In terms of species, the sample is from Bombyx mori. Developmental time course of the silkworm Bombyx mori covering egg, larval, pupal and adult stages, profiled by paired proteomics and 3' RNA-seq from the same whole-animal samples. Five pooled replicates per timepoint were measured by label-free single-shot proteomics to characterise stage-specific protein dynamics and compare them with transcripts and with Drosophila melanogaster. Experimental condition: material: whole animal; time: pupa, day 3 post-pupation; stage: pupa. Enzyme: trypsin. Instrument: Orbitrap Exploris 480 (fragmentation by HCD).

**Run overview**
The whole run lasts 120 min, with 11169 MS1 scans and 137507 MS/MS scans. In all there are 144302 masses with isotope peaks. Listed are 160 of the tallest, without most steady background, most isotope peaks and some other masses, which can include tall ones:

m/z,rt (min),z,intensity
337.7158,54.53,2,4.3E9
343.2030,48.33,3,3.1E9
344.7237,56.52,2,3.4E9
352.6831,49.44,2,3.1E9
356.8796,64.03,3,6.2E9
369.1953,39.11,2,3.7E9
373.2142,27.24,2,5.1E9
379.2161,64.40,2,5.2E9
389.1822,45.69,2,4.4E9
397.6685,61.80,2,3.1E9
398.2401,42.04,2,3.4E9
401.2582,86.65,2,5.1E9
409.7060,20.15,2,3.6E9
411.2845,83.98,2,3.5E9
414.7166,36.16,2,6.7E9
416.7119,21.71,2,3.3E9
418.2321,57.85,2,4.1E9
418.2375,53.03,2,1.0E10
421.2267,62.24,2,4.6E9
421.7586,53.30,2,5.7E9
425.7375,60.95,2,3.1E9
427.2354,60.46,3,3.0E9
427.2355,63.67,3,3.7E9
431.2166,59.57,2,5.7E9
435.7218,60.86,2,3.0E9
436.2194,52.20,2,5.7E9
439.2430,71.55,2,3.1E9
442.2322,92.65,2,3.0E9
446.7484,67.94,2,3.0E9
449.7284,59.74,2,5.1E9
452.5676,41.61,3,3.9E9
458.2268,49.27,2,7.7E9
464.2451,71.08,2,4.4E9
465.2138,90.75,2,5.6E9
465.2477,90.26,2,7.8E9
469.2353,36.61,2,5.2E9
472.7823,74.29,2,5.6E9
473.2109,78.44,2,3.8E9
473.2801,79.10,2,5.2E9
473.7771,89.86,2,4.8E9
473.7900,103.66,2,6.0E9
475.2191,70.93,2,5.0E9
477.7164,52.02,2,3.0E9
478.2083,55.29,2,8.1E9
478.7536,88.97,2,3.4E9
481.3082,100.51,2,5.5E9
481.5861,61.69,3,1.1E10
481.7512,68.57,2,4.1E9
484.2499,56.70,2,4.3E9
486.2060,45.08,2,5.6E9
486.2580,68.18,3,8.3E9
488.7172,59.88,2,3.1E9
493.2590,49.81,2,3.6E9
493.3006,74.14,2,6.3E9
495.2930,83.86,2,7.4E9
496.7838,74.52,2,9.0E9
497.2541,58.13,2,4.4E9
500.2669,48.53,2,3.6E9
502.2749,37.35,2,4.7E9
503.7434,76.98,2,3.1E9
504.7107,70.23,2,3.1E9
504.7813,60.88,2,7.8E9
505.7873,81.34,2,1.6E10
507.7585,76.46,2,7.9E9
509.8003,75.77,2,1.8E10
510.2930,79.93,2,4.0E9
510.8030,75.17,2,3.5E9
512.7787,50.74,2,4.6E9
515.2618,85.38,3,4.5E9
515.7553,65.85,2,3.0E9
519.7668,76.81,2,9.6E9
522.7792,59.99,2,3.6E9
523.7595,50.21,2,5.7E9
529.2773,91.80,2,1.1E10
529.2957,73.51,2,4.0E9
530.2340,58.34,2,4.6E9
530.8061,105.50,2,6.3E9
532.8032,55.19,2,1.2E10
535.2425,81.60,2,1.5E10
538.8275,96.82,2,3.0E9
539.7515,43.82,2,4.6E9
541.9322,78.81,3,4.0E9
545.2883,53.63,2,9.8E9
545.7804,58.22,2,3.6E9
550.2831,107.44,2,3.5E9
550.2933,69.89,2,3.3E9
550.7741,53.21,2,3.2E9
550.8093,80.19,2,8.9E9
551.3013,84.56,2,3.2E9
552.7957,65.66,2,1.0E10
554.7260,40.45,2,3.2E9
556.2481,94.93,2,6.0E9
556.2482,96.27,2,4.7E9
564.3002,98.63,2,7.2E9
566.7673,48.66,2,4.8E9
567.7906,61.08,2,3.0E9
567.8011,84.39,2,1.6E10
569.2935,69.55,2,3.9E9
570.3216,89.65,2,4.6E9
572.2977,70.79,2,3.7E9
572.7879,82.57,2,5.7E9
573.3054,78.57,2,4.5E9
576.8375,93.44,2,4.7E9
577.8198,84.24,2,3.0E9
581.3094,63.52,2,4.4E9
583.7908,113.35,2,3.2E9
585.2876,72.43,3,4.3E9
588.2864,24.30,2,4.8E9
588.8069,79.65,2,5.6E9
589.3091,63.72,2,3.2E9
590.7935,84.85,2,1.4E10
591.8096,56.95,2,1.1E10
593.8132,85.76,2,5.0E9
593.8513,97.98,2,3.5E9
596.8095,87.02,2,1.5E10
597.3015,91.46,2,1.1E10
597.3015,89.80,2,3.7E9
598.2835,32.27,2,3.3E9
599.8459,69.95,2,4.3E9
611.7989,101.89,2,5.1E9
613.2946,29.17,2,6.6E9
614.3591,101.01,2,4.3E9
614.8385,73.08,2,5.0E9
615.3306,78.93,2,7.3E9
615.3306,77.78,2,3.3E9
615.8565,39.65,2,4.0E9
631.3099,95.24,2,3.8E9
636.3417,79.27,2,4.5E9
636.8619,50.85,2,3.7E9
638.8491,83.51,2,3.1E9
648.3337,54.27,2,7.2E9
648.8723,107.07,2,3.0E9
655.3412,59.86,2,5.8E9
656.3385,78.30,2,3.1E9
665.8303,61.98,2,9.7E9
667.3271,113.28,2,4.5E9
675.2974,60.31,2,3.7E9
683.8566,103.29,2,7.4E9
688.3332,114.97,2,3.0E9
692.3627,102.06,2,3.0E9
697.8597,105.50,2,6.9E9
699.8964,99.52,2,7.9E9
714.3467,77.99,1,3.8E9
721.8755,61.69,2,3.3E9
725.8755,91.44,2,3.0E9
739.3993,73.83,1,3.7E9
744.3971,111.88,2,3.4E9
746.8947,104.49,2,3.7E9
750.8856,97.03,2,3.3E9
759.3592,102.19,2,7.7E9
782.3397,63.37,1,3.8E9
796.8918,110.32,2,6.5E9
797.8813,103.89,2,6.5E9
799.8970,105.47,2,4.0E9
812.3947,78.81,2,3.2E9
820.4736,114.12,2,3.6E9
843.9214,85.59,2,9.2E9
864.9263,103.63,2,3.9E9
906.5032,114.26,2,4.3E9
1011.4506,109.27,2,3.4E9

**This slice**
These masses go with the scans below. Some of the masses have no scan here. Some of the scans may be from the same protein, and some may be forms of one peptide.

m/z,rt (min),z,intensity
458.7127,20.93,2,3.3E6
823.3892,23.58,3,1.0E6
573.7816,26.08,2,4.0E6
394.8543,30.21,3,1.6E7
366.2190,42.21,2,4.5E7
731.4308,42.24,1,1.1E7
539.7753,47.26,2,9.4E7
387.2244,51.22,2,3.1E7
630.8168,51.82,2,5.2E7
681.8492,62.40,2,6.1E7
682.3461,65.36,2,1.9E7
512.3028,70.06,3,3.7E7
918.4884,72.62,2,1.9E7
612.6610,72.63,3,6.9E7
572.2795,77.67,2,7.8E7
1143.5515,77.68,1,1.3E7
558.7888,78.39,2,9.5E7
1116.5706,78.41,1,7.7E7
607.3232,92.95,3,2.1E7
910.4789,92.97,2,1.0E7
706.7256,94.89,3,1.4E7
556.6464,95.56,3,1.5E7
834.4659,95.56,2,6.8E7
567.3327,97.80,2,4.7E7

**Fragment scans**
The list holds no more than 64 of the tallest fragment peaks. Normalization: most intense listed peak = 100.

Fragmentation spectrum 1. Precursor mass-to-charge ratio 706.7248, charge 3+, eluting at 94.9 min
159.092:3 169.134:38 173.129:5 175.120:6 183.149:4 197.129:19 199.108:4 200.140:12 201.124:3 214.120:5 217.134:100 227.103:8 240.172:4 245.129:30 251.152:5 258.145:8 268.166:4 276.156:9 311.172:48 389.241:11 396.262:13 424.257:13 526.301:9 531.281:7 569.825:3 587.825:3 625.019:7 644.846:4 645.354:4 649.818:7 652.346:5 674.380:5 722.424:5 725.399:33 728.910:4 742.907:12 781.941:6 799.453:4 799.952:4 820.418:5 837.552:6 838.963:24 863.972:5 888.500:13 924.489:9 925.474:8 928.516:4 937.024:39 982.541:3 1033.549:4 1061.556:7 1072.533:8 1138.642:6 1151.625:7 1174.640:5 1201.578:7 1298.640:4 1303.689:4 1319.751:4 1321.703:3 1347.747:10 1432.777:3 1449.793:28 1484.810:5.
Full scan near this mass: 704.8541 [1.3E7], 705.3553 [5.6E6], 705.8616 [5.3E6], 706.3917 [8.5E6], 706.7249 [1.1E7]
Putative IDs: {"IIMMLRADIVPKTAENFR": "25%"}
Peak identities:
159.092:3[?] 169.134:38[?] 173.129:5[?] 175.120:6[y1] 183.149:4[?] 197.129:19[?] 199.108:4[?] 200.140:12[?] 201.124:3[?] 214.120:5[?] 217.134:100[?] 227.103:8[?] 240.172:4[?] 245.129:30[?] 251.152:5[?] 258.145:8[?] 268.166:4[?] 276.156:9[?] 311.172:48[?] 389.241:11[?] 396.262:13[?] 424.257:13[?] 526.301:9[?] 531.281:7[y9^2] 569.825:3[b10-H2O^2] 587.825:3[y10^2] 625.019:7[?] 644.846:4[?] 645.354:4[?] 649.818:7[?] 652.346:5[?] 674.380:5[?] 722.424:5[?] 725.399:33[?] 728.910:4[?] 742.907:12[?] 781.941:6[?] 799.453:4[?] 799.952:4[?] 820.418:5[?] 837.552:6[?] 838.963:24[?] 863.972:5[?] 888.500:13[?] 924.489:9[?] 925.474:8[?] 928.516:4[?] 937.024:39[?] 982.541:3[?] 1033.549:4[?] 1061.556:7[y9] 1072.533:8[?] 1138.642:6[b10-H2O] 1151.625:7[?] 1174.640:5[y10] 1201.578:7[?] 1298.640:4[?] 1303.689:4[?] 1319.751:4[?] 1321.703:3[?] 1347.747:10[?] 1432.777:3[?] 1449.793:28[?] 1484.810:5[?].

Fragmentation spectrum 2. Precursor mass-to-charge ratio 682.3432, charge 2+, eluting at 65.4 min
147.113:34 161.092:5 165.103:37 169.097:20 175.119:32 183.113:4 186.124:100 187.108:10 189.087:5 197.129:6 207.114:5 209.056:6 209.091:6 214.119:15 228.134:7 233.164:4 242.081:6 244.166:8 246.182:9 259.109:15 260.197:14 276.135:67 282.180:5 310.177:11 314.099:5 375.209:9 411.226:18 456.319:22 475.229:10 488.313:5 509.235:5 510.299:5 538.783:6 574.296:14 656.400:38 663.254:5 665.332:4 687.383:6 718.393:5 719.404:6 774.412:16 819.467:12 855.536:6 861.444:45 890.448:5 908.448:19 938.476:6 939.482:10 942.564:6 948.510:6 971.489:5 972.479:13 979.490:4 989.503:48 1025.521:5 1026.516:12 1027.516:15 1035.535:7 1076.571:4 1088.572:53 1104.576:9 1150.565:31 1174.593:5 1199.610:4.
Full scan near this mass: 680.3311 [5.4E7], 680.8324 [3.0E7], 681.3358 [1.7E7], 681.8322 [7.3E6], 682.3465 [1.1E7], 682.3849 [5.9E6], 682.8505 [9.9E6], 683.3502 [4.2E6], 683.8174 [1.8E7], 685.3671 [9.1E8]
Putative IDs: {"NVN[Deamidated]SEYPAIEVK": "90%"}
Peak identities:
147.113:34[y1] 161.092:5[?] 165.103:37[?] 169.097:20[?] 175.119:32[?] 183.113:4[?] 186.124:100[a2] 187.108:10[?] 189.087:5[?] 197.129:6[?] 207.114:5[?] 209.056:6[?] 209.091:6[?] 214.119:15[b2] 228.134:7[?] 233.164:4[?] 242.081:6[?] 244.166:8[?] 246.182:9[y2] 259.109:15[?] 260.197:14[?] 276.135:67[?] 282.180:5[int PAI] 310.177:11[?] 314.099:5[?] 375.209:9[?] 411.226:18[int PAIE] 456.319:22[?] 475.229:10[?] 488.313:5[y4] 509.235:5[?] 510.299:5[?] 538.783:6[?] 574.296:14[?] 656.400:38[y6] 663.254:5[?] 665.332:4[?] 687.383:6[?] 718.393:5[?] 719.404:6[?] 774.412:16[?] 819.467:12[y7] 855.536:6[?] 861.444:45[?] 890.448:5[?] 908.448:19[?] 938.476:6[?] 939.482:10[?] 942.564:6[?] 948.510:6[y8] 971.489:5[?] 972.479:13[?] 979.490:4[?] 989.503:48[?] 1025.521:5[?] 1026.516:12[?] 1027.516:15[?] 1035.535:7[y9] 1076.571:4[?] 1088.572:53[?] 1104.576:9[?] 1150.565:31[y10] 1174.593:5[?] 1199.610:4[?].

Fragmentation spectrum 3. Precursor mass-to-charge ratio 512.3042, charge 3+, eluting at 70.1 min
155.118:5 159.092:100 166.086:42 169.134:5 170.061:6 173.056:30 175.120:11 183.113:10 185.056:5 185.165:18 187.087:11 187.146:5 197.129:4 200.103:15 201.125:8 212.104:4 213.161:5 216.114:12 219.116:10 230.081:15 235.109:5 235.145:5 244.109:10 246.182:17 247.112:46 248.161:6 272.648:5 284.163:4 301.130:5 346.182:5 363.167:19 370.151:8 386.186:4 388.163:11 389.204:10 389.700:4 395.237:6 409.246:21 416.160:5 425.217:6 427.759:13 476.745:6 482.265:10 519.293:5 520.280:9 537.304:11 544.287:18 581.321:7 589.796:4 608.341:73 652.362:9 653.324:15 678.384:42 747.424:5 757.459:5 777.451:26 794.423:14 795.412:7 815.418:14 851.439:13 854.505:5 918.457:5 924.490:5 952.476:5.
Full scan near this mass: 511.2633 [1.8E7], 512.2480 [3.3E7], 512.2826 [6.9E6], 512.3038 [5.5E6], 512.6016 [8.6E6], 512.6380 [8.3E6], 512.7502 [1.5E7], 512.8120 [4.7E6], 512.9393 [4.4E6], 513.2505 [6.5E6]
Putative IDs: unidentified
A peptide near this m/z would explain some peaks: DGGWAQYVK (2+), giving 173.06 b2 | 246.18 y2 | 409.25 y3 | 416.16 b4 | 537.30 y4 | 608.34 y5 | 794.42 y6 | 851.44 y7

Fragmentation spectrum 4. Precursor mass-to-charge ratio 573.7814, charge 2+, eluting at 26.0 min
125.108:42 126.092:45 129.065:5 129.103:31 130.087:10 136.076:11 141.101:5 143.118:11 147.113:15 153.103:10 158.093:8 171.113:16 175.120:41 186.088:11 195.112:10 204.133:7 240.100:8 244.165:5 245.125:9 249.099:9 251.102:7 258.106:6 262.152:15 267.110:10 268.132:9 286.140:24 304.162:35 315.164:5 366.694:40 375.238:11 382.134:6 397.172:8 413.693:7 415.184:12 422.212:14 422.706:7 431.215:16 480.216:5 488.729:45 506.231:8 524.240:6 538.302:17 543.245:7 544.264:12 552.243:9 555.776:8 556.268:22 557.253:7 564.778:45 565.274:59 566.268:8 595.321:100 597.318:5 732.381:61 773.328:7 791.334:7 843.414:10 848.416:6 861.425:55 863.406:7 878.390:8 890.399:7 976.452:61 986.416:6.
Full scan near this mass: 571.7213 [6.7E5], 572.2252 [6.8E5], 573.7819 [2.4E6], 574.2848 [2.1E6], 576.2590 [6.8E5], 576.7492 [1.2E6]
Putative IDs: {"GLEDHGYLSR": "75%"}
Peak identities:
125.108:42[?] 126.092:45[?] 129.065:5[?] 129.103:31[?] 130.087:10[?] 136.076:11[immonium Y] 141.101:5[?] 143.118:11[a2] 147.113:15[?] 153.103:10[b2-H2O] 158.093:8[y1-NH3] 171.113:16[b2] 175.120:41[y1] 186.088:11[?] 195.112:10[?] 204.133:7[?] 240.100:8[?] 244.165:5[?] 245.125:9[y2-NH3] 249.099:9[?] 251.102:7[?] 258.106:6[?] 262.152:15[y2] 267.110:10[?] 268.132:9[?] 286.140:24[?] 304.162:35[?] 315.164:5[?] 366.694:40[y6^2] 375.238:11[y3] 382.134:6[int EDH] 397.172:8[b4-H2O] 413.693:7[?] 415.184:12[b4] 422.212:14[?] 422.706:7[?] 431.215:16[?] 480.216:5[y8-NH3^2] 488.729:45[y8^2] 506.231:8[?] 524.240:6[?] 538.302:17[y4] 543.245:7[?] 544.264:12[?] 552.243:9[b5] 555.776:8[?] 556.268:22[?] 557.253:7[?] 564.778:45[precursor-H2O^2] 565.274:59[precursor-NH3^2] 566.268:8[?] 595.321:100[y5] 597.318:5[?] 732.381:61[y6] 773.328:7[?] 791.334:7[?] 843.414:10[?] 848.416:6[?] 861.425:55[?] 863.406:7[?] 878.390:8[?] 890.399:7[?] 976.452:61[y8] 986.416:6[?].

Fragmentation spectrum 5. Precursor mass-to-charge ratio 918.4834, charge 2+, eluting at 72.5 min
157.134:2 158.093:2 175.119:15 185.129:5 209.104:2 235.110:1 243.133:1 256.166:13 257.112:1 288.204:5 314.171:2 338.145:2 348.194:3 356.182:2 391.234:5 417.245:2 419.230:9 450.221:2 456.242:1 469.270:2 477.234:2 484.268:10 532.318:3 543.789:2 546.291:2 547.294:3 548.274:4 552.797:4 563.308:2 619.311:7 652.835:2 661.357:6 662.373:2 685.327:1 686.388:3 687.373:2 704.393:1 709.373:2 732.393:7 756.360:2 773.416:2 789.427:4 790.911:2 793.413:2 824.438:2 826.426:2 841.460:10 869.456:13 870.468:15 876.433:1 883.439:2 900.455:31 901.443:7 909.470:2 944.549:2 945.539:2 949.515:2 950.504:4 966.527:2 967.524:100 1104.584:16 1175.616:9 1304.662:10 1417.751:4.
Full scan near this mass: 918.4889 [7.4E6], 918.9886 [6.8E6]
Putative IDs: {"ALAYIEAHPPSPSVVER": "99%"}
Peak identities:
157.134:2[a2] 158.093:2[y1-NH3] 175.119:15[y1] 185.129:5[b2] 209.104:2[int AH] 235.110:1[int AY] 243.133:1[int IE] 256.166:13[b3] 257.112:1[?] 288.204:5[?] 314.171:2[int IEA] 338.145:2[int EAH] 348.194:3[int LAY] 356.182:2[?] 391.234:5[a4] 417.245:2[?] 419.230:9[b4] 450.221:2[?] 456.242:1[?] 469.270:2[?] 477.234:2[int AYIE] 484.268:10[y9^2] 532.318:3[b5] 543.789:2[y10-H2O^2] 546.291:2[?] 547.294:3[?] 548.274:4[?] 552.797:4[y10^2] 563.308:2[?] 619.311:7[?] 652.835:2[y12^2] 661.357:6[b6] 662.373:2[?] 685.327:1[?] 686.388:3[y6] 687.373:2[?] 704.393:1[?] 709.373:2[y13^2] 732.393:7[b7] 756.360:2[?] 773.416:2[y7] 789.427:4[?] 790.911:2[y14^2] 793.413:2[?] 824.438:2[?] 826.426:2[y15^2] 841.460:10[a8] 869.456:13[b8] 870.468:15[y8] 876.433:1[?] 883.439:2[?] 900.455:31[?] 901.443:7[?] 909.470:2[?] 944.549:2[?] 945.539:2[?] 949.515:2[y9-H2O] 950.504:4[y9-NH3] 966.527:2[?] 967.524:100[y9] 1104.584:16[y10] 1175.616:9[y11] 1304.662:10[y12] 1417.751:4[y13].

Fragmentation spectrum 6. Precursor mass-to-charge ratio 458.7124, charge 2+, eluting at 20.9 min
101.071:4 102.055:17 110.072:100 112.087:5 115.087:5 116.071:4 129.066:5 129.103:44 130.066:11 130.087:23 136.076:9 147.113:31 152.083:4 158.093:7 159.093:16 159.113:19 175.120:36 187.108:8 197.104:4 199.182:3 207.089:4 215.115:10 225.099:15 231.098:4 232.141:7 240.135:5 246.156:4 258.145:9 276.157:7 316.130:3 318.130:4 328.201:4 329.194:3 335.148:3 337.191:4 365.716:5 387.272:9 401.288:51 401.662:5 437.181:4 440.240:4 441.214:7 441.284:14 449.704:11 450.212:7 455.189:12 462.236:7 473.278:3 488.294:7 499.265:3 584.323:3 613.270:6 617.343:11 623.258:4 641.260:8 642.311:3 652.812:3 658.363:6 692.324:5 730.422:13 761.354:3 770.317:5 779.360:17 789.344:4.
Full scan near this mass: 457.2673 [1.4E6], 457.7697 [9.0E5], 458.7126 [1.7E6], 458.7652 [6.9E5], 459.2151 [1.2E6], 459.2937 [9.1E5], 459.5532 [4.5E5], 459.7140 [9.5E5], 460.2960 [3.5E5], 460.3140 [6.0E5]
Putative IDs: {"HSTEWEK": "99%"}
Peak identities:
101.071:4[?] 102.055:17[immonium E] 110.072:100[immonium H] 112.087:5[?] 115.087:5[?] 116.071:4[?] 129.066:5[?] 129.103:44[y1-H2O] 130.066:11[?] 130.087:23[y1-NH3] 136.076:9[?] 147.113:31[y1] 152.083:4[?] 158.093:7[?] 159.093:16[immonium W] 159.113:19[?] 175.120:36[?] 187.108:8[?] 197.104:4[a2] 199.182:3[?] 207.089:4[b2-H2O] 215.115:10[?] 225.099:15[b2] 231.098:4[int TE] 232.141:7[?] 240.135:5[?] 246.156:4[?] 258.145:9[y2-H2O] 276.157:7[y2] 316.130:3[int EW] 318.130:4[int STE] 328.201:4[?] 329.194:3[?] 335.148:3[?] 337.191:4[?] 365.716:5[?] 387.272:9[?] 401.288:51[?] 401.662:5[?] 437.181:4[b4-H2O] 440.240:4[?] 441.214:7[?] 441.284:14[?] 449.704:11[precursor-H2O^2] 450.212:7[?] 455.189:12[b4] 462.236:7[y3] 473.278:3[?] 488.294:7[?] 499.265:3[?] 584.323:3[?] 613.270:6[?] 617.343:11[?] 623.258:4[b5-H2O] 641.260:8[?] 642.311:3[?] 652.812:3[?] 658.363:6[?] 692.324:5[y5] 730.422:13[?] 761.354:3[y6-H2O] 770.317:5[b6] 779.360:17[y6] 789.344:4[?].

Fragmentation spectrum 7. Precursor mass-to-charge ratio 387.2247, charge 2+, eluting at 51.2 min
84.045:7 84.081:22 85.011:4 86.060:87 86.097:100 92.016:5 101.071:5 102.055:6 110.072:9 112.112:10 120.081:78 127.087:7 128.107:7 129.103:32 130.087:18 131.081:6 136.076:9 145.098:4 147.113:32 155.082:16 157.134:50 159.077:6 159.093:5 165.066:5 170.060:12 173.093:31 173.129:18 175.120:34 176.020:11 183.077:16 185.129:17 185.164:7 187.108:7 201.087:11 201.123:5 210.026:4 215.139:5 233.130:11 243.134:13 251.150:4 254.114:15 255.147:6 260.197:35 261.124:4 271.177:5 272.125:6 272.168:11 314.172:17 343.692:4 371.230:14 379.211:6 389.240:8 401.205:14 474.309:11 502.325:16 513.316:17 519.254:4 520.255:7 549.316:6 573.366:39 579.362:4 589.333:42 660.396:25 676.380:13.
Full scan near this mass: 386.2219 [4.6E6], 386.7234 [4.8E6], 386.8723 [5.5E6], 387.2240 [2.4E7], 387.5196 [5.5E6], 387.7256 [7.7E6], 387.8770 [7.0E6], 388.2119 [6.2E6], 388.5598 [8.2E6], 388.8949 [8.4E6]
Putative IDs: {"[Acetyl]-ASALEIK": "75%", "EAAELLK": "15%"}
Peak identities (best match):
84.045:7[immonium E-H2O] 84.081:22[immonium K-NH3] 85.011:4[?] 86.060:87[a1] 86.097:100[immonium L/I] 92.016:5[?] 101.071:5[?] 102.055:6[immonium E] 110.072:9[?] 112.112:10[?] 120.081:78[?] 127.087:7[?] 128.107:7[?] 129.103:32[y1-H2O] 130.087:18[y1-NH3] 131.081:6[int SA-CO] 136.076:9[?] 145.098:4[?] 147.113:32[y1] 155.082:16[?] 157.134:50[int AL-CO] 159.077:6[int SA] 159.093:5[?] 165.066:5[?] 170.060:12[?] 173.093:31[a2] 173.129:18[?] 175.120:34[?] 176.020:11[?] 183.077:16[b2-H2O] 185.129:17[int AL] 185.164:7[?] 187.108:7[?] 201.087:11[b2] 201.123:5[?] 210.026:4[?] 215.139:5[int LE-CO] 233.130:11[?] 243.134:13[int LE] 251.150:4[?] 254.114:15[b3-H2O] 255.147:6[?] 260.197:35[y2] 261.124:4[?] 271.177:5[?] 272.125:6[b3] 272.168:11[?] 314.172:17[int ALE] 343.692:4[?] 371.230:14[y3-H2O] 379.211:6[?] 389.240:8[y3] 401.205:14[int SALE] 474.309:11[?] 502.325:16[y4] 513.316:17[?] 519.254:4[?] 520.255:7[?] 549.316:6[?] 573.366:39[y5] 579.362:4[?] 589.333:42[?] 660.396:25[y6] 676.380:13[?].

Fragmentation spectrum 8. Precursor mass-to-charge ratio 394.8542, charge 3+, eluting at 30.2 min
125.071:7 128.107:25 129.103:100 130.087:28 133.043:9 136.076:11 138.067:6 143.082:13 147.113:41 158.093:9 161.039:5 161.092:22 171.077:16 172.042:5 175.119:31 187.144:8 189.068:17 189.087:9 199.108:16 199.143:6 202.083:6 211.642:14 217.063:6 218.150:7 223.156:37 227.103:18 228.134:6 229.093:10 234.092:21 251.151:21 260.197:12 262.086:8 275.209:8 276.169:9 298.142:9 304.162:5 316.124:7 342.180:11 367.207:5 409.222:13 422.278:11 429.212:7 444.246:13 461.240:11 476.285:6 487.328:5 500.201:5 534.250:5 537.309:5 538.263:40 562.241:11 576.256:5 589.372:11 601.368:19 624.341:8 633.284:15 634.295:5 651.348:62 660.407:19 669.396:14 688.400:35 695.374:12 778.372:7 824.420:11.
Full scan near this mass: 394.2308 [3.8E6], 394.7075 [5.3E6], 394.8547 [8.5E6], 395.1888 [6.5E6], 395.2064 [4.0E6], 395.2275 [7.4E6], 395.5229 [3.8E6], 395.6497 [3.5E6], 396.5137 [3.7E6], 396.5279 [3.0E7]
Putative IDs: {"C[Carbamidomethyl]TPEASDFKK": "99%"}
Peak identities:
125.071:7[?] 128.107:25[?] 129.103:100[y1-H2O] 130.087:28[y1-NH3] 133.043:9[a1] 136.076:11[?] 138.067:6[?] 143.082:13[?] 147.113:41[y1] 158.093:9[?] 161.039:5[?] 161.092:22[?] 171.077:16[?] 172.042:5[?] 175.119:31[?] 187.144:8[?] 189.068:17[?] 189.087:9[?] 199.108:16[?] 199.143:6[?] 202.083:6[?] 211.642:14[y3^2] 217.063:6[?] 218.150:7[?] 223.156:37[?] 227.103:18[?] 228.134:6[?] 229.093:10[?] 234.092:21[a2] 251.151:21[?] 260.197:12[?] 262.086:8[b2] 275.209:8[y2] 276.169:9[?] 298.142:9[int PEA] 304.162:5[y5-NH3^2] 316.124:7[?] 342.180:11[?] 367.207:5[?] 409.222:13[?] 422.278:11[y3] 429.212:7[?] 444.246:13[?] 461.240:11[y8^2] 476.285:6[?] 487.328:5[?] 500.201:5[int PEASD] 534.250:5[?] 537.309:5[y4] 538.263:40[?] 562.241:11[?] 576.256:5[?] 589.372:11[?] 601.368:19[?] 624.341:8[y5] 633.284:15[?] 634.295:5[?] 651.348:62[?] 660.407:19[?] 669.396:14[?] 688.400:35[?] 695.374:12[y6] 778.372:7[?] 824.420:11[y7].

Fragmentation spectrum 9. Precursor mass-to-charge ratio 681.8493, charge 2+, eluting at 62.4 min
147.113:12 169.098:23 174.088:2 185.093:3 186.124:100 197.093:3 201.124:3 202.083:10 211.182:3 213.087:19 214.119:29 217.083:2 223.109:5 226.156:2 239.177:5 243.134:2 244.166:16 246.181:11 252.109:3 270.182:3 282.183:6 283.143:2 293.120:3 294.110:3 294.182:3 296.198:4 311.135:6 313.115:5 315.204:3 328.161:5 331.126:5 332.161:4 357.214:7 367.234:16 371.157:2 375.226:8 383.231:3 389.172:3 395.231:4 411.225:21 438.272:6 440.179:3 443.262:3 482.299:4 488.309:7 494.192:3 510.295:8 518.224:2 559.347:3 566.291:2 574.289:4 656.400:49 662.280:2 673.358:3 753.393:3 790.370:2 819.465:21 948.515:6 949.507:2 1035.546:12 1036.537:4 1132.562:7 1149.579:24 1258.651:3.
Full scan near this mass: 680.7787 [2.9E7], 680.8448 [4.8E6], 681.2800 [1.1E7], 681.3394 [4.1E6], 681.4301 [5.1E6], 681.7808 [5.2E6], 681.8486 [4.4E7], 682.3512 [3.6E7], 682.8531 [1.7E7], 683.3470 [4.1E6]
Against scan 2, the neutral mass is about 0.99 Da lighter. Shared peaks include scan 2's b2, y1, y2, y4, y6, y7, y8 and y9. Moved by the same mass: that scan's y10 to 1149.58.
Putative IDs: {"NVNSEYPAIEVK": "99%"}
Peak identities:
147.113:12[y1] 169.098:23[int PA] 174.088:2[int NS-CO] 185.093:3[?] 186.124:100[a2] 197.093:3[b2-NH3] 201.124:3[?] 202.083:10[int NS] 211.182:3[?] 213.087:19[?] 214.119:29[b2] 217.083:2[int SE] 223.109:5[?] 226.156:2[?] 239.177:5[?] 243.134:2[int IE] 244.166:16[?] 246.181:11[y2] 252.109:3[?] 270.182:3[?] 282.183:6[int PAI] 283.143:2[?] 293.120:3[?] 294.110:3[?] 294.182:3[?] 296.198:4[?] 311.135:6[b3-NH3] 313.115:5[int NSE-H2O] 315.204:3[?] 328.161:5[b3] 331.126:5[int NSE] 332.161:4[int YPA] 357.214:7[y3-H2O] 367.234:16[?] 371.157:2[?] 375.226:8[y3] 383.231:3[?] 389.172:3[?] 395.231:4[?] 411.225:21[int PAIE] 438.272:6[?] 440.179:3[?] 443.262:3[?] 482.299:4[?] 488.309:7[y4] 494.192:3[int NSEY] 510.295:8[int PAIEV] 518.224:2[?] 559.347:3[y5] 566.291:2[y10-H2O^2] 574.289:4[?] 656.400:49[y6] 662.280:2[?] 673.358:3[?] 753.393:3[?] 790.370:2[?] 819.465:21[y7] 948.515:6[y8] 949.507:2[?] 1035.546:12[y9] 1036.537:4[?] 1132.562:7[y10-NH3] 1149.579:24[y10] 1258.651:3[?].

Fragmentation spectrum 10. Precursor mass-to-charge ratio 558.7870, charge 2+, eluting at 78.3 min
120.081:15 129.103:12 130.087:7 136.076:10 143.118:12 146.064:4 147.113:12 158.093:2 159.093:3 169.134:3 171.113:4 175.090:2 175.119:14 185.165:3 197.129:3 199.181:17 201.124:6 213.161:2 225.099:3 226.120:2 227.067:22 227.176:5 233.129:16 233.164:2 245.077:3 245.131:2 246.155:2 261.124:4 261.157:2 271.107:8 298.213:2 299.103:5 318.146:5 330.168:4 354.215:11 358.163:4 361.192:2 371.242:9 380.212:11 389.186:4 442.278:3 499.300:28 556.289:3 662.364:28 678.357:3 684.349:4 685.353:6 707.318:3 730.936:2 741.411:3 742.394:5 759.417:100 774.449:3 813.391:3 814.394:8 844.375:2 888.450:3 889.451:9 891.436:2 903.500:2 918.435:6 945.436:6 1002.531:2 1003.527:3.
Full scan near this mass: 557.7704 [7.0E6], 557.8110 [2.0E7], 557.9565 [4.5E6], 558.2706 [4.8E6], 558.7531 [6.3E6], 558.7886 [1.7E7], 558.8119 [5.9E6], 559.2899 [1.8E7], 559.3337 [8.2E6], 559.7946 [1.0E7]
Putative IDs: {"[Acetyl]-SDLPYGAPVR": "99%"}
Peak identities:
120.081:15[?] 129.103:12[?] 130.087:7[?] 136.076:10[immonium Y] 143.118:12[?] 146.064:4[?] 147.113:12[?] 158.093:2[y1-NH3] 159.093:3[?] 169.134:3[int PV-CO] 171.113:4[?] 175.090:2[?] 175.119:14[y1] 185.165:3[?] 197.129:3[int PV] 199.181:17[?] 201.124:6[?] 213.161:2[?] 225.099:3[?] 226.120:2[int GAP] 227.067:22[b2-H2O] 227.176:5[?] 233.129:16[int PY-CO] 233.164:2[?] 245.077:3[b2] 245.131:2[?] 246.155:2[?] 261.124:4[int PY] 261.157:2[?] 271.107:8[?] 298.213:2[?] 299.103:5[?] 318.146:5[int PYG] 330.168:4[a3] 354.215:11[y3-NH3] 358.163:4[b3] 361.192:2[?] 371.242:9[y3] 380.212:11[y7^2] 389.186:4[int PYGA] 442.278:3[y4] 499.300:28[y5] 556.289:3[?] 662.364:28[y6] 678.357:3[?] 684.349:4[?] 685.353:6[?] 707.318:3[?] 730.936:2[?] 741.411:3[?] 742.394:5[y7-NH3] 759.417:100[y7] 774.449:3[?] 813.391:3[?] 814.394:8[?] 844.375:2[?] 888.450:3[?] 889.451:9[?] 891.436:2[?] 903.500:2[?] 918.435:6[?] 945.436:6[?] 1002.531:2[?] 1003.527:3[?].

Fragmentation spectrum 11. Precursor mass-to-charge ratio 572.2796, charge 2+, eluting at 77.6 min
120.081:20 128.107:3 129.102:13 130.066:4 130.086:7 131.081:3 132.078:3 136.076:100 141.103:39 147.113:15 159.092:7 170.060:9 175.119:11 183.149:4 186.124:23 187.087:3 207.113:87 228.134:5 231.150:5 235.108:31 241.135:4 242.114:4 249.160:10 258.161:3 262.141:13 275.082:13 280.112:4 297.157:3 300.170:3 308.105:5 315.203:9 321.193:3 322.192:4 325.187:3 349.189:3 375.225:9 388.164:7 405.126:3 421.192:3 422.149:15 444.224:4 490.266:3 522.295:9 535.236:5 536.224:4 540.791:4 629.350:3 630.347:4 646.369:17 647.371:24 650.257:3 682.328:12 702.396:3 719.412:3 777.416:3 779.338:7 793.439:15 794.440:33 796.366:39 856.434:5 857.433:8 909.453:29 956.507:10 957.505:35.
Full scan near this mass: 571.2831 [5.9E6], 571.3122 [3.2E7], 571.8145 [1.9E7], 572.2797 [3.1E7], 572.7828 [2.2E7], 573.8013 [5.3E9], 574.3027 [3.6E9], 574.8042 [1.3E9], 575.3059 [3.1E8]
Putative IDs: {"AYINC[Carbamidomethyl]FLDK": "99%"}
Peak identities:
120.081:20[immonium F] 128.107:3[?] 129.102:13[y1-H2O] 130.066:4[?] 130.086:7[y1-NH3] 131.081:3[?] 132.078:3[?] 136.076:100[immonium Y] 141.103:39[?] 147.113:15[y1] 159.092:7[?] 170.060:9[?] 175.119:11[?] 183.149:4[?] 186.124:23[?] 187.087:3[?] 207.113:87[a2] 228.134:5[int IN] 231.150:5[?] 235.108:31[b2] 241.135:4[?] 242.114:4[?] 249.160:10[?] 258.161:3[?] 262.141:13[y2] 275.082:13[int NC[Carbamidomethyl]] 280.112:4[int C[Carbamidomethyl]F-CO] 297.157:3[?] 300.170:3[?] 308.105:5[int C[Carbamidomethyl]F] 315.203:9[?] 321.193:3[?] 322.192:4[?] 325.187:3[?] 349.189:3[?] 375.225:9[y3] 388.164:7[int INC[Carbamidomethyl]] 405.126:3[?] 421.192:3[int C[Carbamidomethyl]FL] 422.149:15[int NC[Carbamidomethyl]F] 444.224:4[b4-H2O] 490.266:3[?] 522.295:9[y4] 535.236:5[int INC[Carbamidomethyl]F] 536.224:4[?] 540.791:4[?] 629.350:3[?] 630.347:4[?] 646.369:17[?] 647.371:24[?] 650.257:3[?] 682.328:12[y5] 702.396:3[?] 719.412:3[?] 777.416:3[?] 779.338:7[y6-NH3] 793.439:15[?] 794.440:33[?] 796.366:39[y6] 856.434:5[?] 857.433:8[?] 909.453:29[y7] 956.507:10[?] 957.505:35[?].

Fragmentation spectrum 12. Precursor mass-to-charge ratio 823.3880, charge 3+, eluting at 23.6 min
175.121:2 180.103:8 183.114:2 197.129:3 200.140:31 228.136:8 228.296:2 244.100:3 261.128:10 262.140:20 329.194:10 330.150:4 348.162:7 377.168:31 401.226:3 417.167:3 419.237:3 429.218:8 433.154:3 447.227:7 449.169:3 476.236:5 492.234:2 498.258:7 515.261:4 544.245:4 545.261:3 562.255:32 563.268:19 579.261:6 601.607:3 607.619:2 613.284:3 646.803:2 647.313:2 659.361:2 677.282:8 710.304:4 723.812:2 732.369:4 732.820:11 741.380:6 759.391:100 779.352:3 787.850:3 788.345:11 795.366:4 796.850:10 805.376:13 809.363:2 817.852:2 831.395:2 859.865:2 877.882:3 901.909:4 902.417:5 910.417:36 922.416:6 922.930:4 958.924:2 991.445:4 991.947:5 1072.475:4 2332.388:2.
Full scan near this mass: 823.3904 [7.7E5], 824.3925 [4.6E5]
Putative IDs: no peptide assigned

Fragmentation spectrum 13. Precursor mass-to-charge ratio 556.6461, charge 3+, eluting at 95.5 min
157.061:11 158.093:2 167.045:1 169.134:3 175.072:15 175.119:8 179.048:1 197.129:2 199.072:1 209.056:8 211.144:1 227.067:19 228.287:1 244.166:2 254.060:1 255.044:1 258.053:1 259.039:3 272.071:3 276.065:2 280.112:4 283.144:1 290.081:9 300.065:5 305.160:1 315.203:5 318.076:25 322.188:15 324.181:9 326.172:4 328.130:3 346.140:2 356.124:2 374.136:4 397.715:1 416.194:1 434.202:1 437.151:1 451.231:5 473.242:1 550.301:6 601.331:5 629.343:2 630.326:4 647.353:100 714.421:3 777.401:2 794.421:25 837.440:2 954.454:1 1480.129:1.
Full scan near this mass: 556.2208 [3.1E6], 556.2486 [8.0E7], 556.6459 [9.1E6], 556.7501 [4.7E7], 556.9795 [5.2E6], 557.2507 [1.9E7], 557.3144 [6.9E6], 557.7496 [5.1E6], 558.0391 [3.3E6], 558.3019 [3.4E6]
Putative IDs: {"LPLIDESSVLGTQAPK": "90%"}
Peak identities:
157.061:11[?] 158.093:2[?] 167.045:1[?] 169.134:3[?] 175.072:15[?] 175.119:8[?] 179.048:1[?] 197.129:2[?] 199.072:1[?] 209.056:8[?] 211.144:1[b2] 227.067:19[?] 228.287:1[?] 244.166:2[y2] 254.060:1[?] 255.044:1[?] 258.053:1[?] 259.039:3[?] 272.071:3[?] 276.065:2[?] 280.112:4[?] 283.144:1[?] 290.081:9[?] 300.065:5[?] 305.160:1[?] 315.203:5[y3] 318.076:25[?] 322.188:15[?] 324.181:9[?] 326.172:4[?] 328.130:3[?] 346.140:2[?] 356.124:2[?] 374.136:4[?] 397.715:1[?] 416.194:1[?] 434.202:1[?] 437.151:1[?] 451.231:5[?] 473.242:1[?] 550.301:6[?] 601.331:5[y6] 629.343:2[?] 630.326:4[?] 647.353:100[?] 714.421:3[y7] 777.401:2[?] 794.421:25[?] 837.440:2[b8-H2O] 954.454:1[?] 1480.129:1[?].

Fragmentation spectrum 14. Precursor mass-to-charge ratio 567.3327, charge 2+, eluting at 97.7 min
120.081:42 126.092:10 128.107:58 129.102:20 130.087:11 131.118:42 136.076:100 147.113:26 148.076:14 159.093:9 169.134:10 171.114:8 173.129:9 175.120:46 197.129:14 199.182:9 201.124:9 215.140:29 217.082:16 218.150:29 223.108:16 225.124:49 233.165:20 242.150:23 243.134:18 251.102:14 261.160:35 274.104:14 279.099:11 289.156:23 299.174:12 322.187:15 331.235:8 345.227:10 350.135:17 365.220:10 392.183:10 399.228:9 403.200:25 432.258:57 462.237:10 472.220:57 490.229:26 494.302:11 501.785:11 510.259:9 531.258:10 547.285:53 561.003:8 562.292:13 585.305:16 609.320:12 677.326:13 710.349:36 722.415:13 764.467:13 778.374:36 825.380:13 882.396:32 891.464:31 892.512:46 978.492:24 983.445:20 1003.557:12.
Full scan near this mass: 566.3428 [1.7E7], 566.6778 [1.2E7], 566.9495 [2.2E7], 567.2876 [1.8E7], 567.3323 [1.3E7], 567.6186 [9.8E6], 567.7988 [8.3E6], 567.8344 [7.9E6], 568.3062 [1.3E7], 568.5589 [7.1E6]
Putative IDs: {"LQGLLDYIAK": "99%"}
Peak identities:
120.081:42[?] 126.092:10[?] 128.107:58[?] 129.102:20[y1-H2O] 130.087:11[y1-NH3] 131.118:42[?] 136.076:100[immonium Y] 147.113:26[y1] 148.076:14[?] 159.093:9[?] 169.134:10[?] 171.114:8[?] 173.129:9[?] 175.120:46[?] 197.129:14[?] 199.182:9[?] 201.124:9[y2-NH3] 215.140:29[?] 217.082:16[?] 218.150:29[y2] 223.108:16[?] 225.124:49[b2-NH3] 233.165:20[?] 242.150:23[b2] 243.134:18[?] 251.102:14[?] 261.160:35[?] 274.104:14[?] 279.099:11[?] 289.156:23[?] 299.174:12[b3] 322.187:15[?] 331.235:8[y3] 345.227:10[?] 350.135:17[?] 365.220:10[?] 392.183:10[int LDY] 399.228:9[int GLLD] 403.200:25[?] 432.258:57[?] 462.237:10[?] 472.220:57[?] 490.229:26[?] 494.302:11[y4] 501.785:11[y9-H2O^2] 510.259:9[?] 531.258:10[?] 547.285:53[?] 561.003:8[?] 562.292:13[?] 585.305:16[?] 609.320:12[y5] 677.326:13[?] 710.349:36[?] 722.415:13[y6] 764.467:13[?] 778.374:36[?] 825.380:13[?] 882.396:32[?] 891.464:31[?] 892.512:46[y8] 978.492:24[?] 983.445:20[?] 1003.557:12[y9-NH3].

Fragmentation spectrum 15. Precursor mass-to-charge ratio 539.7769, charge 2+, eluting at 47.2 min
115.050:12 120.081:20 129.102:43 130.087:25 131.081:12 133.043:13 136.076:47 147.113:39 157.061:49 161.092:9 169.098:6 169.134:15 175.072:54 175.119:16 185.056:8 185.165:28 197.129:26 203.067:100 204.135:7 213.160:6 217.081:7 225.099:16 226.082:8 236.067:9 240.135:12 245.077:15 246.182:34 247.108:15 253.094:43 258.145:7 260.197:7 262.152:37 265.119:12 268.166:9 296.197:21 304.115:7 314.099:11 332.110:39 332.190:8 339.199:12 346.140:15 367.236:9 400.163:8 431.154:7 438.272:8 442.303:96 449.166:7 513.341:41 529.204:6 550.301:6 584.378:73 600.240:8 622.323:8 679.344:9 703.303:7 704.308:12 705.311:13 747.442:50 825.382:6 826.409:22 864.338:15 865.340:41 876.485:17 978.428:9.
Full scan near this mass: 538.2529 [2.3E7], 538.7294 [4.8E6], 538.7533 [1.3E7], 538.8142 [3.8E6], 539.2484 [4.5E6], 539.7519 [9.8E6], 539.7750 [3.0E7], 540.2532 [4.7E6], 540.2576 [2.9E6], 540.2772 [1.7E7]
Putative IDs: {"SDEYAAPVVK": "99%"}
Peak identities:
115.050:12[?] 120.081:20[?] 129.102:43[y1-H2O] 130.087:25[y1-NH3] 131.081:12[?] 133.043:13[?] 136.076:47[immonium Y] 147.113:39[y1] 157.061:49[?] 161.092:9[?] 169.098:6[int AP] 169.134:15[int PV-CO] 175.072:54[a2] 175.119:16[?] 185.056:8[b2-H2O] 185.165:28[?] 197.129:26[int PV] 203.067:100[b2] 204.135:7[?] 213.160:6[?] 217.081:7[int DE-CO] 225.099:16[?] 226.082:8[?] 236.067:9[?] 240.135:12[int AAP] 245.077:15[int DE] 246.182:34[y2] 247.108:15[?] 253.094:43[?] 258.145:7[?] 260.197:7[?] 262.152:37[?] 265.119:12[?] 268.166:9[int APV] 296.197:21[int PVV] 304.115:7[a3] 314.099:11[b3-H2O] 332.110:39[b3] 332.190:8[?] 339.199:12[?] 346.140:15[?] 367.236:9[int APVV] 400.163:8[?] 431.154:7[?] 438.272:8[?] 442.303:96[y4] 449.166:7[?] 513.341:41[y5] 529.204:6[?] 550.301:6[?] 584.378:73[y6] 600.240:8[?] 622.323:8[?] 679.344:9[?] 703.303:7[?] 704.308:12[?] 705.311:13[?] 747.442:50[y7] 825.382:6[?] 826.409:22[?] 864.338:15[?] 865.340:41[?] 876.485:17[y8] 978.428:9[?].
Probable second peptide in the scan: DHFEAFGQK (2+), giving 253.09 b2 | 400.16 b3 | 529.20 b4 | 550.30 y5 | 600.24 b5 | 679.34 y6 | 826.41 y7

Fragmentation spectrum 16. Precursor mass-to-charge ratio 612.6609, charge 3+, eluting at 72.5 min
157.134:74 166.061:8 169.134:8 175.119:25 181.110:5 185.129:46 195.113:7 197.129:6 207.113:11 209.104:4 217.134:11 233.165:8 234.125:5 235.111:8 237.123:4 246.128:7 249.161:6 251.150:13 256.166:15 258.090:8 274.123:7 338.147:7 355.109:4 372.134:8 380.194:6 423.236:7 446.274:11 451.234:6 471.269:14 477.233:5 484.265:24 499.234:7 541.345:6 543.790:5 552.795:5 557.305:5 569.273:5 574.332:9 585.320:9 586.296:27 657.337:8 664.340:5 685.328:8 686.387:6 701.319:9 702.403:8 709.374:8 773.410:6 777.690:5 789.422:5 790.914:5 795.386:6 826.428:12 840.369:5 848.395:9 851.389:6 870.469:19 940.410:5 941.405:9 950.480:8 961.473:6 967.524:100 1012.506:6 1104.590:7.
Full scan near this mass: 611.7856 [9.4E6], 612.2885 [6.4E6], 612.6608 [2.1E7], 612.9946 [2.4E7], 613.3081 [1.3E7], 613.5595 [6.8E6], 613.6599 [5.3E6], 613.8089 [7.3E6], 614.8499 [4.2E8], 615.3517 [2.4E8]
Same neutral mass as scan 5, at another charge and at about the same time. Recurring here: scan 5's y8, y9, y9^2, y10, y10^2, y13^2, y14^2 and y15^2.
Putative IDs: {"ALAYIEAHPPSPSVVER": "99%"}
Peak identities:
157.134:74[a2] 166.061:8[?] 169.134:8[?] 175.119:25[y1] 181.110:5[int AH-CO] 185.129:46[b2] 195.113:7[int PP] 197.129:6[?] 207.113:11[?] 209.104:4[int AH] 217.134:11[?] 233.165:8[?] 234.125:5[?] 235.111:8[?] 237.123:4[?] 246.128:7[?] 249.161:6[?] 251.150:13[?] 256.166:15[b3] 258.090:8[?] 274.123:7[?] 338.147:7[int EAH] 355.109:4[?] 372.134:8[?] 380.194:6[?] 423.236:7[?] 446.274:11[?] 451.234:6[int IEAH] 471.269:14[?] 477.233:5[int AYIE] 484.265:24[y9^2] 499.234:7[?] 541.345:6[?] 543.790:5[y10-H2O^2] 552.795:5[y10^2] 557.305:5[?] 569.273:5[?] 574.332:9[?] 585.320:9[?] 586.296:27[?] 657.337:8[?] 664.340:5[?] 685.328:8[?] 686.387:6[y6] 701.319:9[?] 702.403:8[?] 709.374:8[y13^2] 773.410:6[y7] 777.690:5[?] 789.422:5[?] 790.914:5[y14^2] 795.386:6[?] 826.428:12[y15^2] 840.369:5[?] 848.395:9[?] 851.389:6[?] 870.469:19[y8] 940.410:5[?] 941.405:9[?] 950.480:8[?] 961.473:6[?] 967.524:100[y9] 1012.506:6[?] 1104.590:7[y10].

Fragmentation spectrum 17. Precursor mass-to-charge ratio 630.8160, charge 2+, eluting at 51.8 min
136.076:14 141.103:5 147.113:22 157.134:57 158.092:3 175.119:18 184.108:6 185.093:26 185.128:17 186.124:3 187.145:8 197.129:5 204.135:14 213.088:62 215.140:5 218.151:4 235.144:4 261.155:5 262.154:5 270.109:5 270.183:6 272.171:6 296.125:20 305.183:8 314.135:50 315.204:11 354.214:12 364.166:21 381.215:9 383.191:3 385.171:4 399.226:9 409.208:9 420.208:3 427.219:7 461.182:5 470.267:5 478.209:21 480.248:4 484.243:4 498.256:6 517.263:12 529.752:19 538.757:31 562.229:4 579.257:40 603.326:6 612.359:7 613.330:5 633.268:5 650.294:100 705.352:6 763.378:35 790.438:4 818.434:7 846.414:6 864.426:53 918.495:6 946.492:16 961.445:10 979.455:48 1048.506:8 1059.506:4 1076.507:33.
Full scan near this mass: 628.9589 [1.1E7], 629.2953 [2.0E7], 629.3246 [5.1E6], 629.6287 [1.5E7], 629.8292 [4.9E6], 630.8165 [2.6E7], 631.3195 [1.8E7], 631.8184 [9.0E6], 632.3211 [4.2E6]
Putative IDs: {"ALPDTIATNC[Carbamidomethyl]GK": "99%"}
Peak identities:
136.076:14[?] 141.103:5[?] 147.113:22[y1] 157.134:57[a2] 158.092:3[?] 175.119:18[?] 184.108:6[?] 185.093:26[int PD-CO] 185.128:17[b2] 186.124:3[y2-H2O] 187.145:8[int TI-CO] 197.129:5[int TI-H2O] 204.135:14[y2] 213.088:62[int PD] 215.140:5[int TI] 218.151:4[?] 235.144:4[?] 261.155:5[?] 262.154:5[?] 270.109:5[?] 270.183:6[?] 272.171:6[?] 296.125:20[int PDT-H2O] 305.183:8[?] 314.135:50[int PDT] 315.204:11[?] 354.214:12[?] 364.166:21[y3] 381.215:9[?] 383.191:3[?] 385.171:4[?] 399.226:9[?] 409.208:9[?] 420.208:3[?] 427.219:7[int LPDT] 461.182:5[y4-NH3] 470.267:5[?] 478.209:21[y4] 480.248:4[b5-H2O] 484.243:4[?] 498.256:6[b5] 517.263:12[?] 529.752:19[y10-H2O^2] 538.757:31[y10^2] 562.229:4[y5-NH3] 579.257:40[y5] 603.326:6[?] 612.359:7[?] 613.330:5[?] 633.268:5[y6-NH3] 650.294:100[y6] 705.352:6[?] 763.378:35[y7] 790.438:4[?] 818.434:7[?] 846.414:6[y8-H2O] 864.426:53[y8] 918.495:6[?] 946.492:16[?] 961.445:10[y9-H2O] 979.455:48[y9] 1048.506:8[?] 1059.506:4[?] 1076.507:33[y10].

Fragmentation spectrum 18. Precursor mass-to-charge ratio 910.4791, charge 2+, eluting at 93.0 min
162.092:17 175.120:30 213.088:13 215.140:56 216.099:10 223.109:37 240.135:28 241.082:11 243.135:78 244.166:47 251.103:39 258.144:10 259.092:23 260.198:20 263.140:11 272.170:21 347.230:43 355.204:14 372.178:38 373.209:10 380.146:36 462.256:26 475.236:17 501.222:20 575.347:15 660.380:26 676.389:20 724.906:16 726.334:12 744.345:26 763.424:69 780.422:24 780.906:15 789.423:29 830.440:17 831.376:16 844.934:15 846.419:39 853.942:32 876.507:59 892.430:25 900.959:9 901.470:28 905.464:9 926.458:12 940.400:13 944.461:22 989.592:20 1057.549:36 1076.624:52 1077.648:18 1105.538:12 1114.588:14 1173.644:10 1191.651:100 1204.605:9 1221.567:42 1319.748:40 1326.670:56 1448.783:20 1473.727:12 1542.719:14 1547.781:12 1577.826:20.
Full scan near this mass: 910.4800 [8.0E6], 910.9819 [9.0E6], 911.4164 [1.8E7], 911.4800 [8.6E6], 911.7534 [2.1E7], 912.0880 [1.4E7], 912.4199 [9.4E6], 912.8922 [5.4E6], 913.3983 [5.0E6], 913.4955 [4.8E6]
Putative IDs: {"IEEEKDSLLSTLDSIK": "99%"}
Peak identities:
162.092:17[?] 175.120:30[?] 213.088:13[?] 215.140:56[a2] 216.099:10[?] 223.109:37[?] 240.135:28[int EK-H2O] 241.082:11[int EE-H2O] 243.135:78[b2] 244.166:47[?] 251.103:39[?] 258.144:10[int EK] 259.092:23[int EE] 260.198:20[y2] 263.140:11[?] 272.170:21[?] 347.230:43[y3] 355.204:14[?] 372.178:38[b3] 373.209:10[?] 380.146:36[?] 462.256:26[y4] 475.236:17[?] 501.222:20[b4] 575.347:15[y5] 660.380:26[y12^2] 676.389:20[y6] 724.906:16[y13^2] 726.334:12[b6-H2O] 744.345:26[b6] 763.424:69[y7] 780.422:24[y14-H2O^2] 780.906:15[y14-NH3^2] 789.423:29[y14^2] 830.440:17[?] 831.376:16[b7] 844.934:15[y15-H2O^2] 846.419:39[?] 853.942:32[y15^2] 876.507:59[y8] 892.430:25[?] 900.959:9[?] 901.470:28[?] 905.464:9[?] 926.458:12[b8-H2O] 940.400:13[?] 944.461:22[b8] 989.592:20[y9] 1057.549:36[b9] 1076.624:52[y10] 1077.648:18[?] 1105.538:12[?] 1114.588:14[?] 1173.644:10[y11-H2O] 1191.651:100[y11] 1204.605:9[?] 1221.567:42[?] 1319.748:40[y12] 1326.670:56[?] 1448.783:20[y13] 1473.727:12[b13] 1542.719:14[?] 1547.781:12[?] 1577.826:20[y14].

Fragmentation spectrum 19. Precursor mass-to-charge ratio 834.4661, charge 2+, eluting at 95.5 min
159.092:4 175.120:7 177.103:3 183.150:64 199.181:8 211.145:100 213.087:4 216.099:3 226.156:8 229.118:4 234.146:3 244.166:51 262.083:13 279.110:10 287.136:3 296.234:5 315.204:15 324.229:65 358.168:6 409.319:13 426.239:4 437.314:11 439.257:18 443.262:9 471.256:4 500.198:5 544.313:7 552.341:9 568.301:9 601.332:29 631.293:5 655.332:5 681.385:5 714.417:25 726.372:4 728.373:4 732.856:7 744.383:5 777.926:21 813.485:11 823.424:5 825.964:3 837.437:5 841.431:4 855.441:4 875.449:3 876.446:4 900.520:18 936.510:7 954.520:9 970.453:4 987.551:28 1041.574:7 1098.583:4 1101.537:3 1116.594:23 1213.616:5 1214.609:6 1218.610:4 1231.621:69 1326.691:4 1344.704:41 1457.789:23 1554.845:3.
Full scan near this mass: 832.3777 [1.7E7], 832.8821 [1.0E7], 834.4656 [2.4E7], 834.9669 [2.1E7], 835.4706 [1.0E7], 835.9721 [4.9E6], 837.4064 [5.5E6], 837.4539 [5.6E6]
Same neutral mass as scan 13, in a different charge state and at about the same time. The peaks in common include scan 13's b2, y2, y3, y6 and y7.
Putative IDs: {"LPLIDESSVLGTQAPK": "99%"}
Peak identities:
159.092:4[?] 175.120:7[?] 177.103:3[?] 183.150:64[a2] 199.181:8[?] 211.145:100[b2] 213.087:4[?] 216.099:3[?] 226.156:8[y2-H2O] 229.118:4[int ID] 234.146:3[?] 244.166:51[y2] 262.083:13[?] 279.110:10[?] 287.136:3[int GTQ] 296.234:5[a3] 315.204:15[y3] 324.229:65[b3] 358.168:6[?] 409.319:13[a4] 426.239:4[y4-NH3] 437.314:11[b4] 439.257:18[int PLID] 443.262:9[y4] 471.256:4[?] 500.198:5[?] 544.313:7[y5] 552.341:9[b5] 568.301:9[int PLIDE] 601.332:29[y6] 631.293:5[?] 655.332:5[int PLIDES] 681.385:5[b6] 714.417:25[y7] 726.372:4[?] 728.373:4[?] 732.856:7[?] 744.383:5[?] 777.926:21[y15^2] 813.485:11[y8] 823.424:5[?] 825.964:3[?] 837.437:5[b8-H2O] 841.431:4[?] 855.441:4[b8] 875.449:3[?] 876.446:4[?] 900.520:18[y9] 936.510:7[b9-H2O] 954.520:9[b9] 970.453:4[?] 987.551:28[y10] 1041.574:7[?] 1098.583:4[y11-H2O] 1101.537:3[?] 1116.594:23[y11] 1213.616:5[y12-H2O] 1214.609:6[y12-H2O 13C] 1218.610:4[?] 1231.621:69[y12] 1326.691:4[y13-H2O] 1344.704:41[y13] 1457.789:23[y14] 1554.845:3[y15].

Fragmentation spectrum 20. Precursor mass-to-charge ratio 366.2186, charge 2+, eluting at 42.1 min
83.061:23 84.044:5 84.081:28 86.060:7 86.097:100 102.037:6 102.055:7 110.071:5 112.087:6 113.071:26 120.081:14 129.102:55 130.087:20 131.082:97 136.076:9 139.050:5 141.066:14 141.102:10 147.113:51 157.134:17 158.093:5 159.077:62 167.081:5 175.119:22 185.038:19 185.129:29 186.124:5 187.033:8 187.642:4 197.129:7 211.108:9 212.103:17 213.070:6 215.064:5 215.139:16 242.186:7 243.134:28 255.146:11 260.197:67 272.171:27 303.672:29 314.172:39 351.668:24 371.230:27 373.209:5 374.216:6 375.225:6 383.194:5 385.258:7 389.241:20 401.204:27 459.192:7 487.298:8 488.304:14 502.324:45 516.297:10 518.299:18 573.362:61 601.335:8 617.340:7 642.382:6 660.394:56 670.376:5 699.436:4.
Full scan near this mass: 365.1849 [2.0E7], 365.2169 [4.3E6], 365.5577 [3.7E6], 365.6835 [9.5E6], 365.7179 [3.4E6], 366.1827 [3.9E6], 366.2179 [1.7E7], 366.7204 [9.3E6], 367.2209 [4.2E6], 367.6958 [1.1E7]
Putative IDs: {"ASALEIK": "99%"}
Peak identities:
83.061:23[?] 84.044:5[immonium E-H2O] 84.081:28[immonium K-NH3] 86.060:7[?] 86.097:100[immonium L/I] 102.037:6[?] 102.055:7[immonium E] 110.071:5[?] 112.087:6[?] 113.071:26[?] 120.081:14[?] 129.102:55[y1-H2O] 130.087:20[y1-NH3] 131.082:97[a2] 136.076:9[?] 139.050:5[?] 141.066:14[b2-H2O] 141.102:10[?] 147.113:51[y1] 157.134:17[int AL-CO] 158.093:5[?] 159.077:62[b2] 167.081:5[?] 175.119:22[?] 185.038:19[?] 185.129:29[int AL] 186.124:5[?] 187.033:8[?] 187.642:4[?] 197.129:7[?] 211.108:9[?] 212.103:17[b3-H2O] 213.070:6[?] 215.064:5[?] 215.139:16[int LE-CO] 242.186:7[y2-H2O] 243.134:28[int LE] 255.146:11[?] 260.197:67[y2] 272.171:27[?] 303.672:29[?] 314.172:39[int ALE] 351.668:24[?] 371.230:27[y3-H2O] 373.209:5[?] 374.216:6[?] 375.225:6[?] 383.194:5[?] 385.258:7[?] 389.241:20[y3] 401.204:27[int SALE] 459.192:7[?] 487.298:8[?] 488.304:14[?] 502.324:45[y4] 516.297:10[?] 518.299:18[?] 573.362:61[y5] 601.335:8[?] 617.340:7[?] 642.382:6[y6-H2O] 660.394:56[y6] 670.376:5[?] 699.436:4[?].

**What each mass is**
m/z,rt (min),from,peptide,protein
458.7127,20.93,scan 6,HSTEWEK,CSP7
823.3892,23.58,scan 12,not assigned,-
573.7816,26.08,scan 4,GLEDHGYLSR (uncertain),-
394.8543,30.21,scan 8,C[Carbamidomethyl]TPEASDFKK,CSP7
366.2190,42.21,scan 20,ASALEIK,"ATP synthase F(0) complex subunit e, mitochondrial (Q1HQ06)"
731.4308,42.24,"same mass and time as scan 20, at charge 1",ASALEIK,"ATP synthase F(0) complex subunit e, mitochondrial (Q1HQ06)"
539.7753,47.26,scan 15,SDEYAAPVVK,LCP17
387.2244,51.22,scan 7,[Acetyl]-ASALEIK (uncertain),"ATP synthase F(0) complex subunit e, mitochondrial (Q1HQ06), if the peptide is right"
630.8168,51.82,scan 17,ALPDTIATNC[Carbamidomethyl]GK,CSP7
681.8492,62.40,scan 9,NVNSEYPAIEVK,LCP17
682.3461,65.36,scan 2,NVN[Deamidated]SEYPAIEVK,LCP17
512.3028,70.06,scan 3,not assigned,-
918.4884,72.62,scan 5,ALAYIEAHPPSPSVVER,LCP17
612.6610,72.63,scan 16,ALAYIEAHPPSPSVVER,LCP17
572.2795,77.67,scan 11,AYINC[Carbamidomethyl]FLDK,CSP7
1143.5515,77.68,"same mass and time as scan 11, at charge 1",AYINC[Carbamidomethyl]FLDK,CSP7
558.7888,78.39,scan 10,[Acetyl]-SDLPYGAPVR,"ATP synthase F(0) complex subunit e, mitochondrial (Q1HQ06)"
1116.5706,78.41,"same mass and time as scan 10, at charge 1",[Acetyl]-SDLPYGAPVR,"ATP synthase F(0) complex subunit e, mitochondrial (Q1HQ06)"
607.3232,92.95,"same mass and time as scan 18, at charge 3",IEEEKDSLLSTLDSIK,BAG family molecular chaperone regulator 2 (A0A8R2R834)
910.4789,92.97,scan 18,IEEEKDSLLSTLDSIK,BAG family molecular chaperone regulator 2 (A0A8R2R834)
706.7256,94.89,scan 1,IIMMLRADIVPKTAENFR (only a guess),"Peptidyl-prolyl cis-trans isomerase E (A0A8R2AR93), if the peptide is right"
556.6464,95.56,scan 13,LPLIDESSVLGTQAPK,BAG family molecular chaperone regulator 2 (A0A8R2R834)
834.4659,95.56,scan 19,LPLIDESSVLGTQAPK,BAG family molecular chaperone regulator 2 (A0A8R2R834)
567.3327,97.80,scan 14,LQGLLDYIAK,BAG family molecular chaperone regulator 2 (A0A8R2R834)

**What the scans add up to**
- Scans 2, 5, 9, 15 and 16: 3 peptides of Larval cuticle protein LCP-17 (LCP17, O02387). These scans cover residues 24-33, 64-75 and 119-135 of its 143 residues.
- Scans 6, 8, 11 and 17: 4 peptides of Antennal-specific protein 3c (CSP7, Q3LB94). These scans cover residues 39-47, 50-71 and 91-97 of its 119 residues.
- Scans 10 and 20: 2 peptides of ATP synthase F(0) complex subunit e, mitochondrial (778517, Q1HQ06). These scans cover residues 2-11 and 67-73 of its 85 residues. Scan 7 may belong here too.
- Scans 13, 14, 18 and 19: 3 peptides of BAG family molecular chaperone regulator 2 (A0A8R2R834). These scans cover residues 18-33, 57-72 and 183-192 of its 199 residues.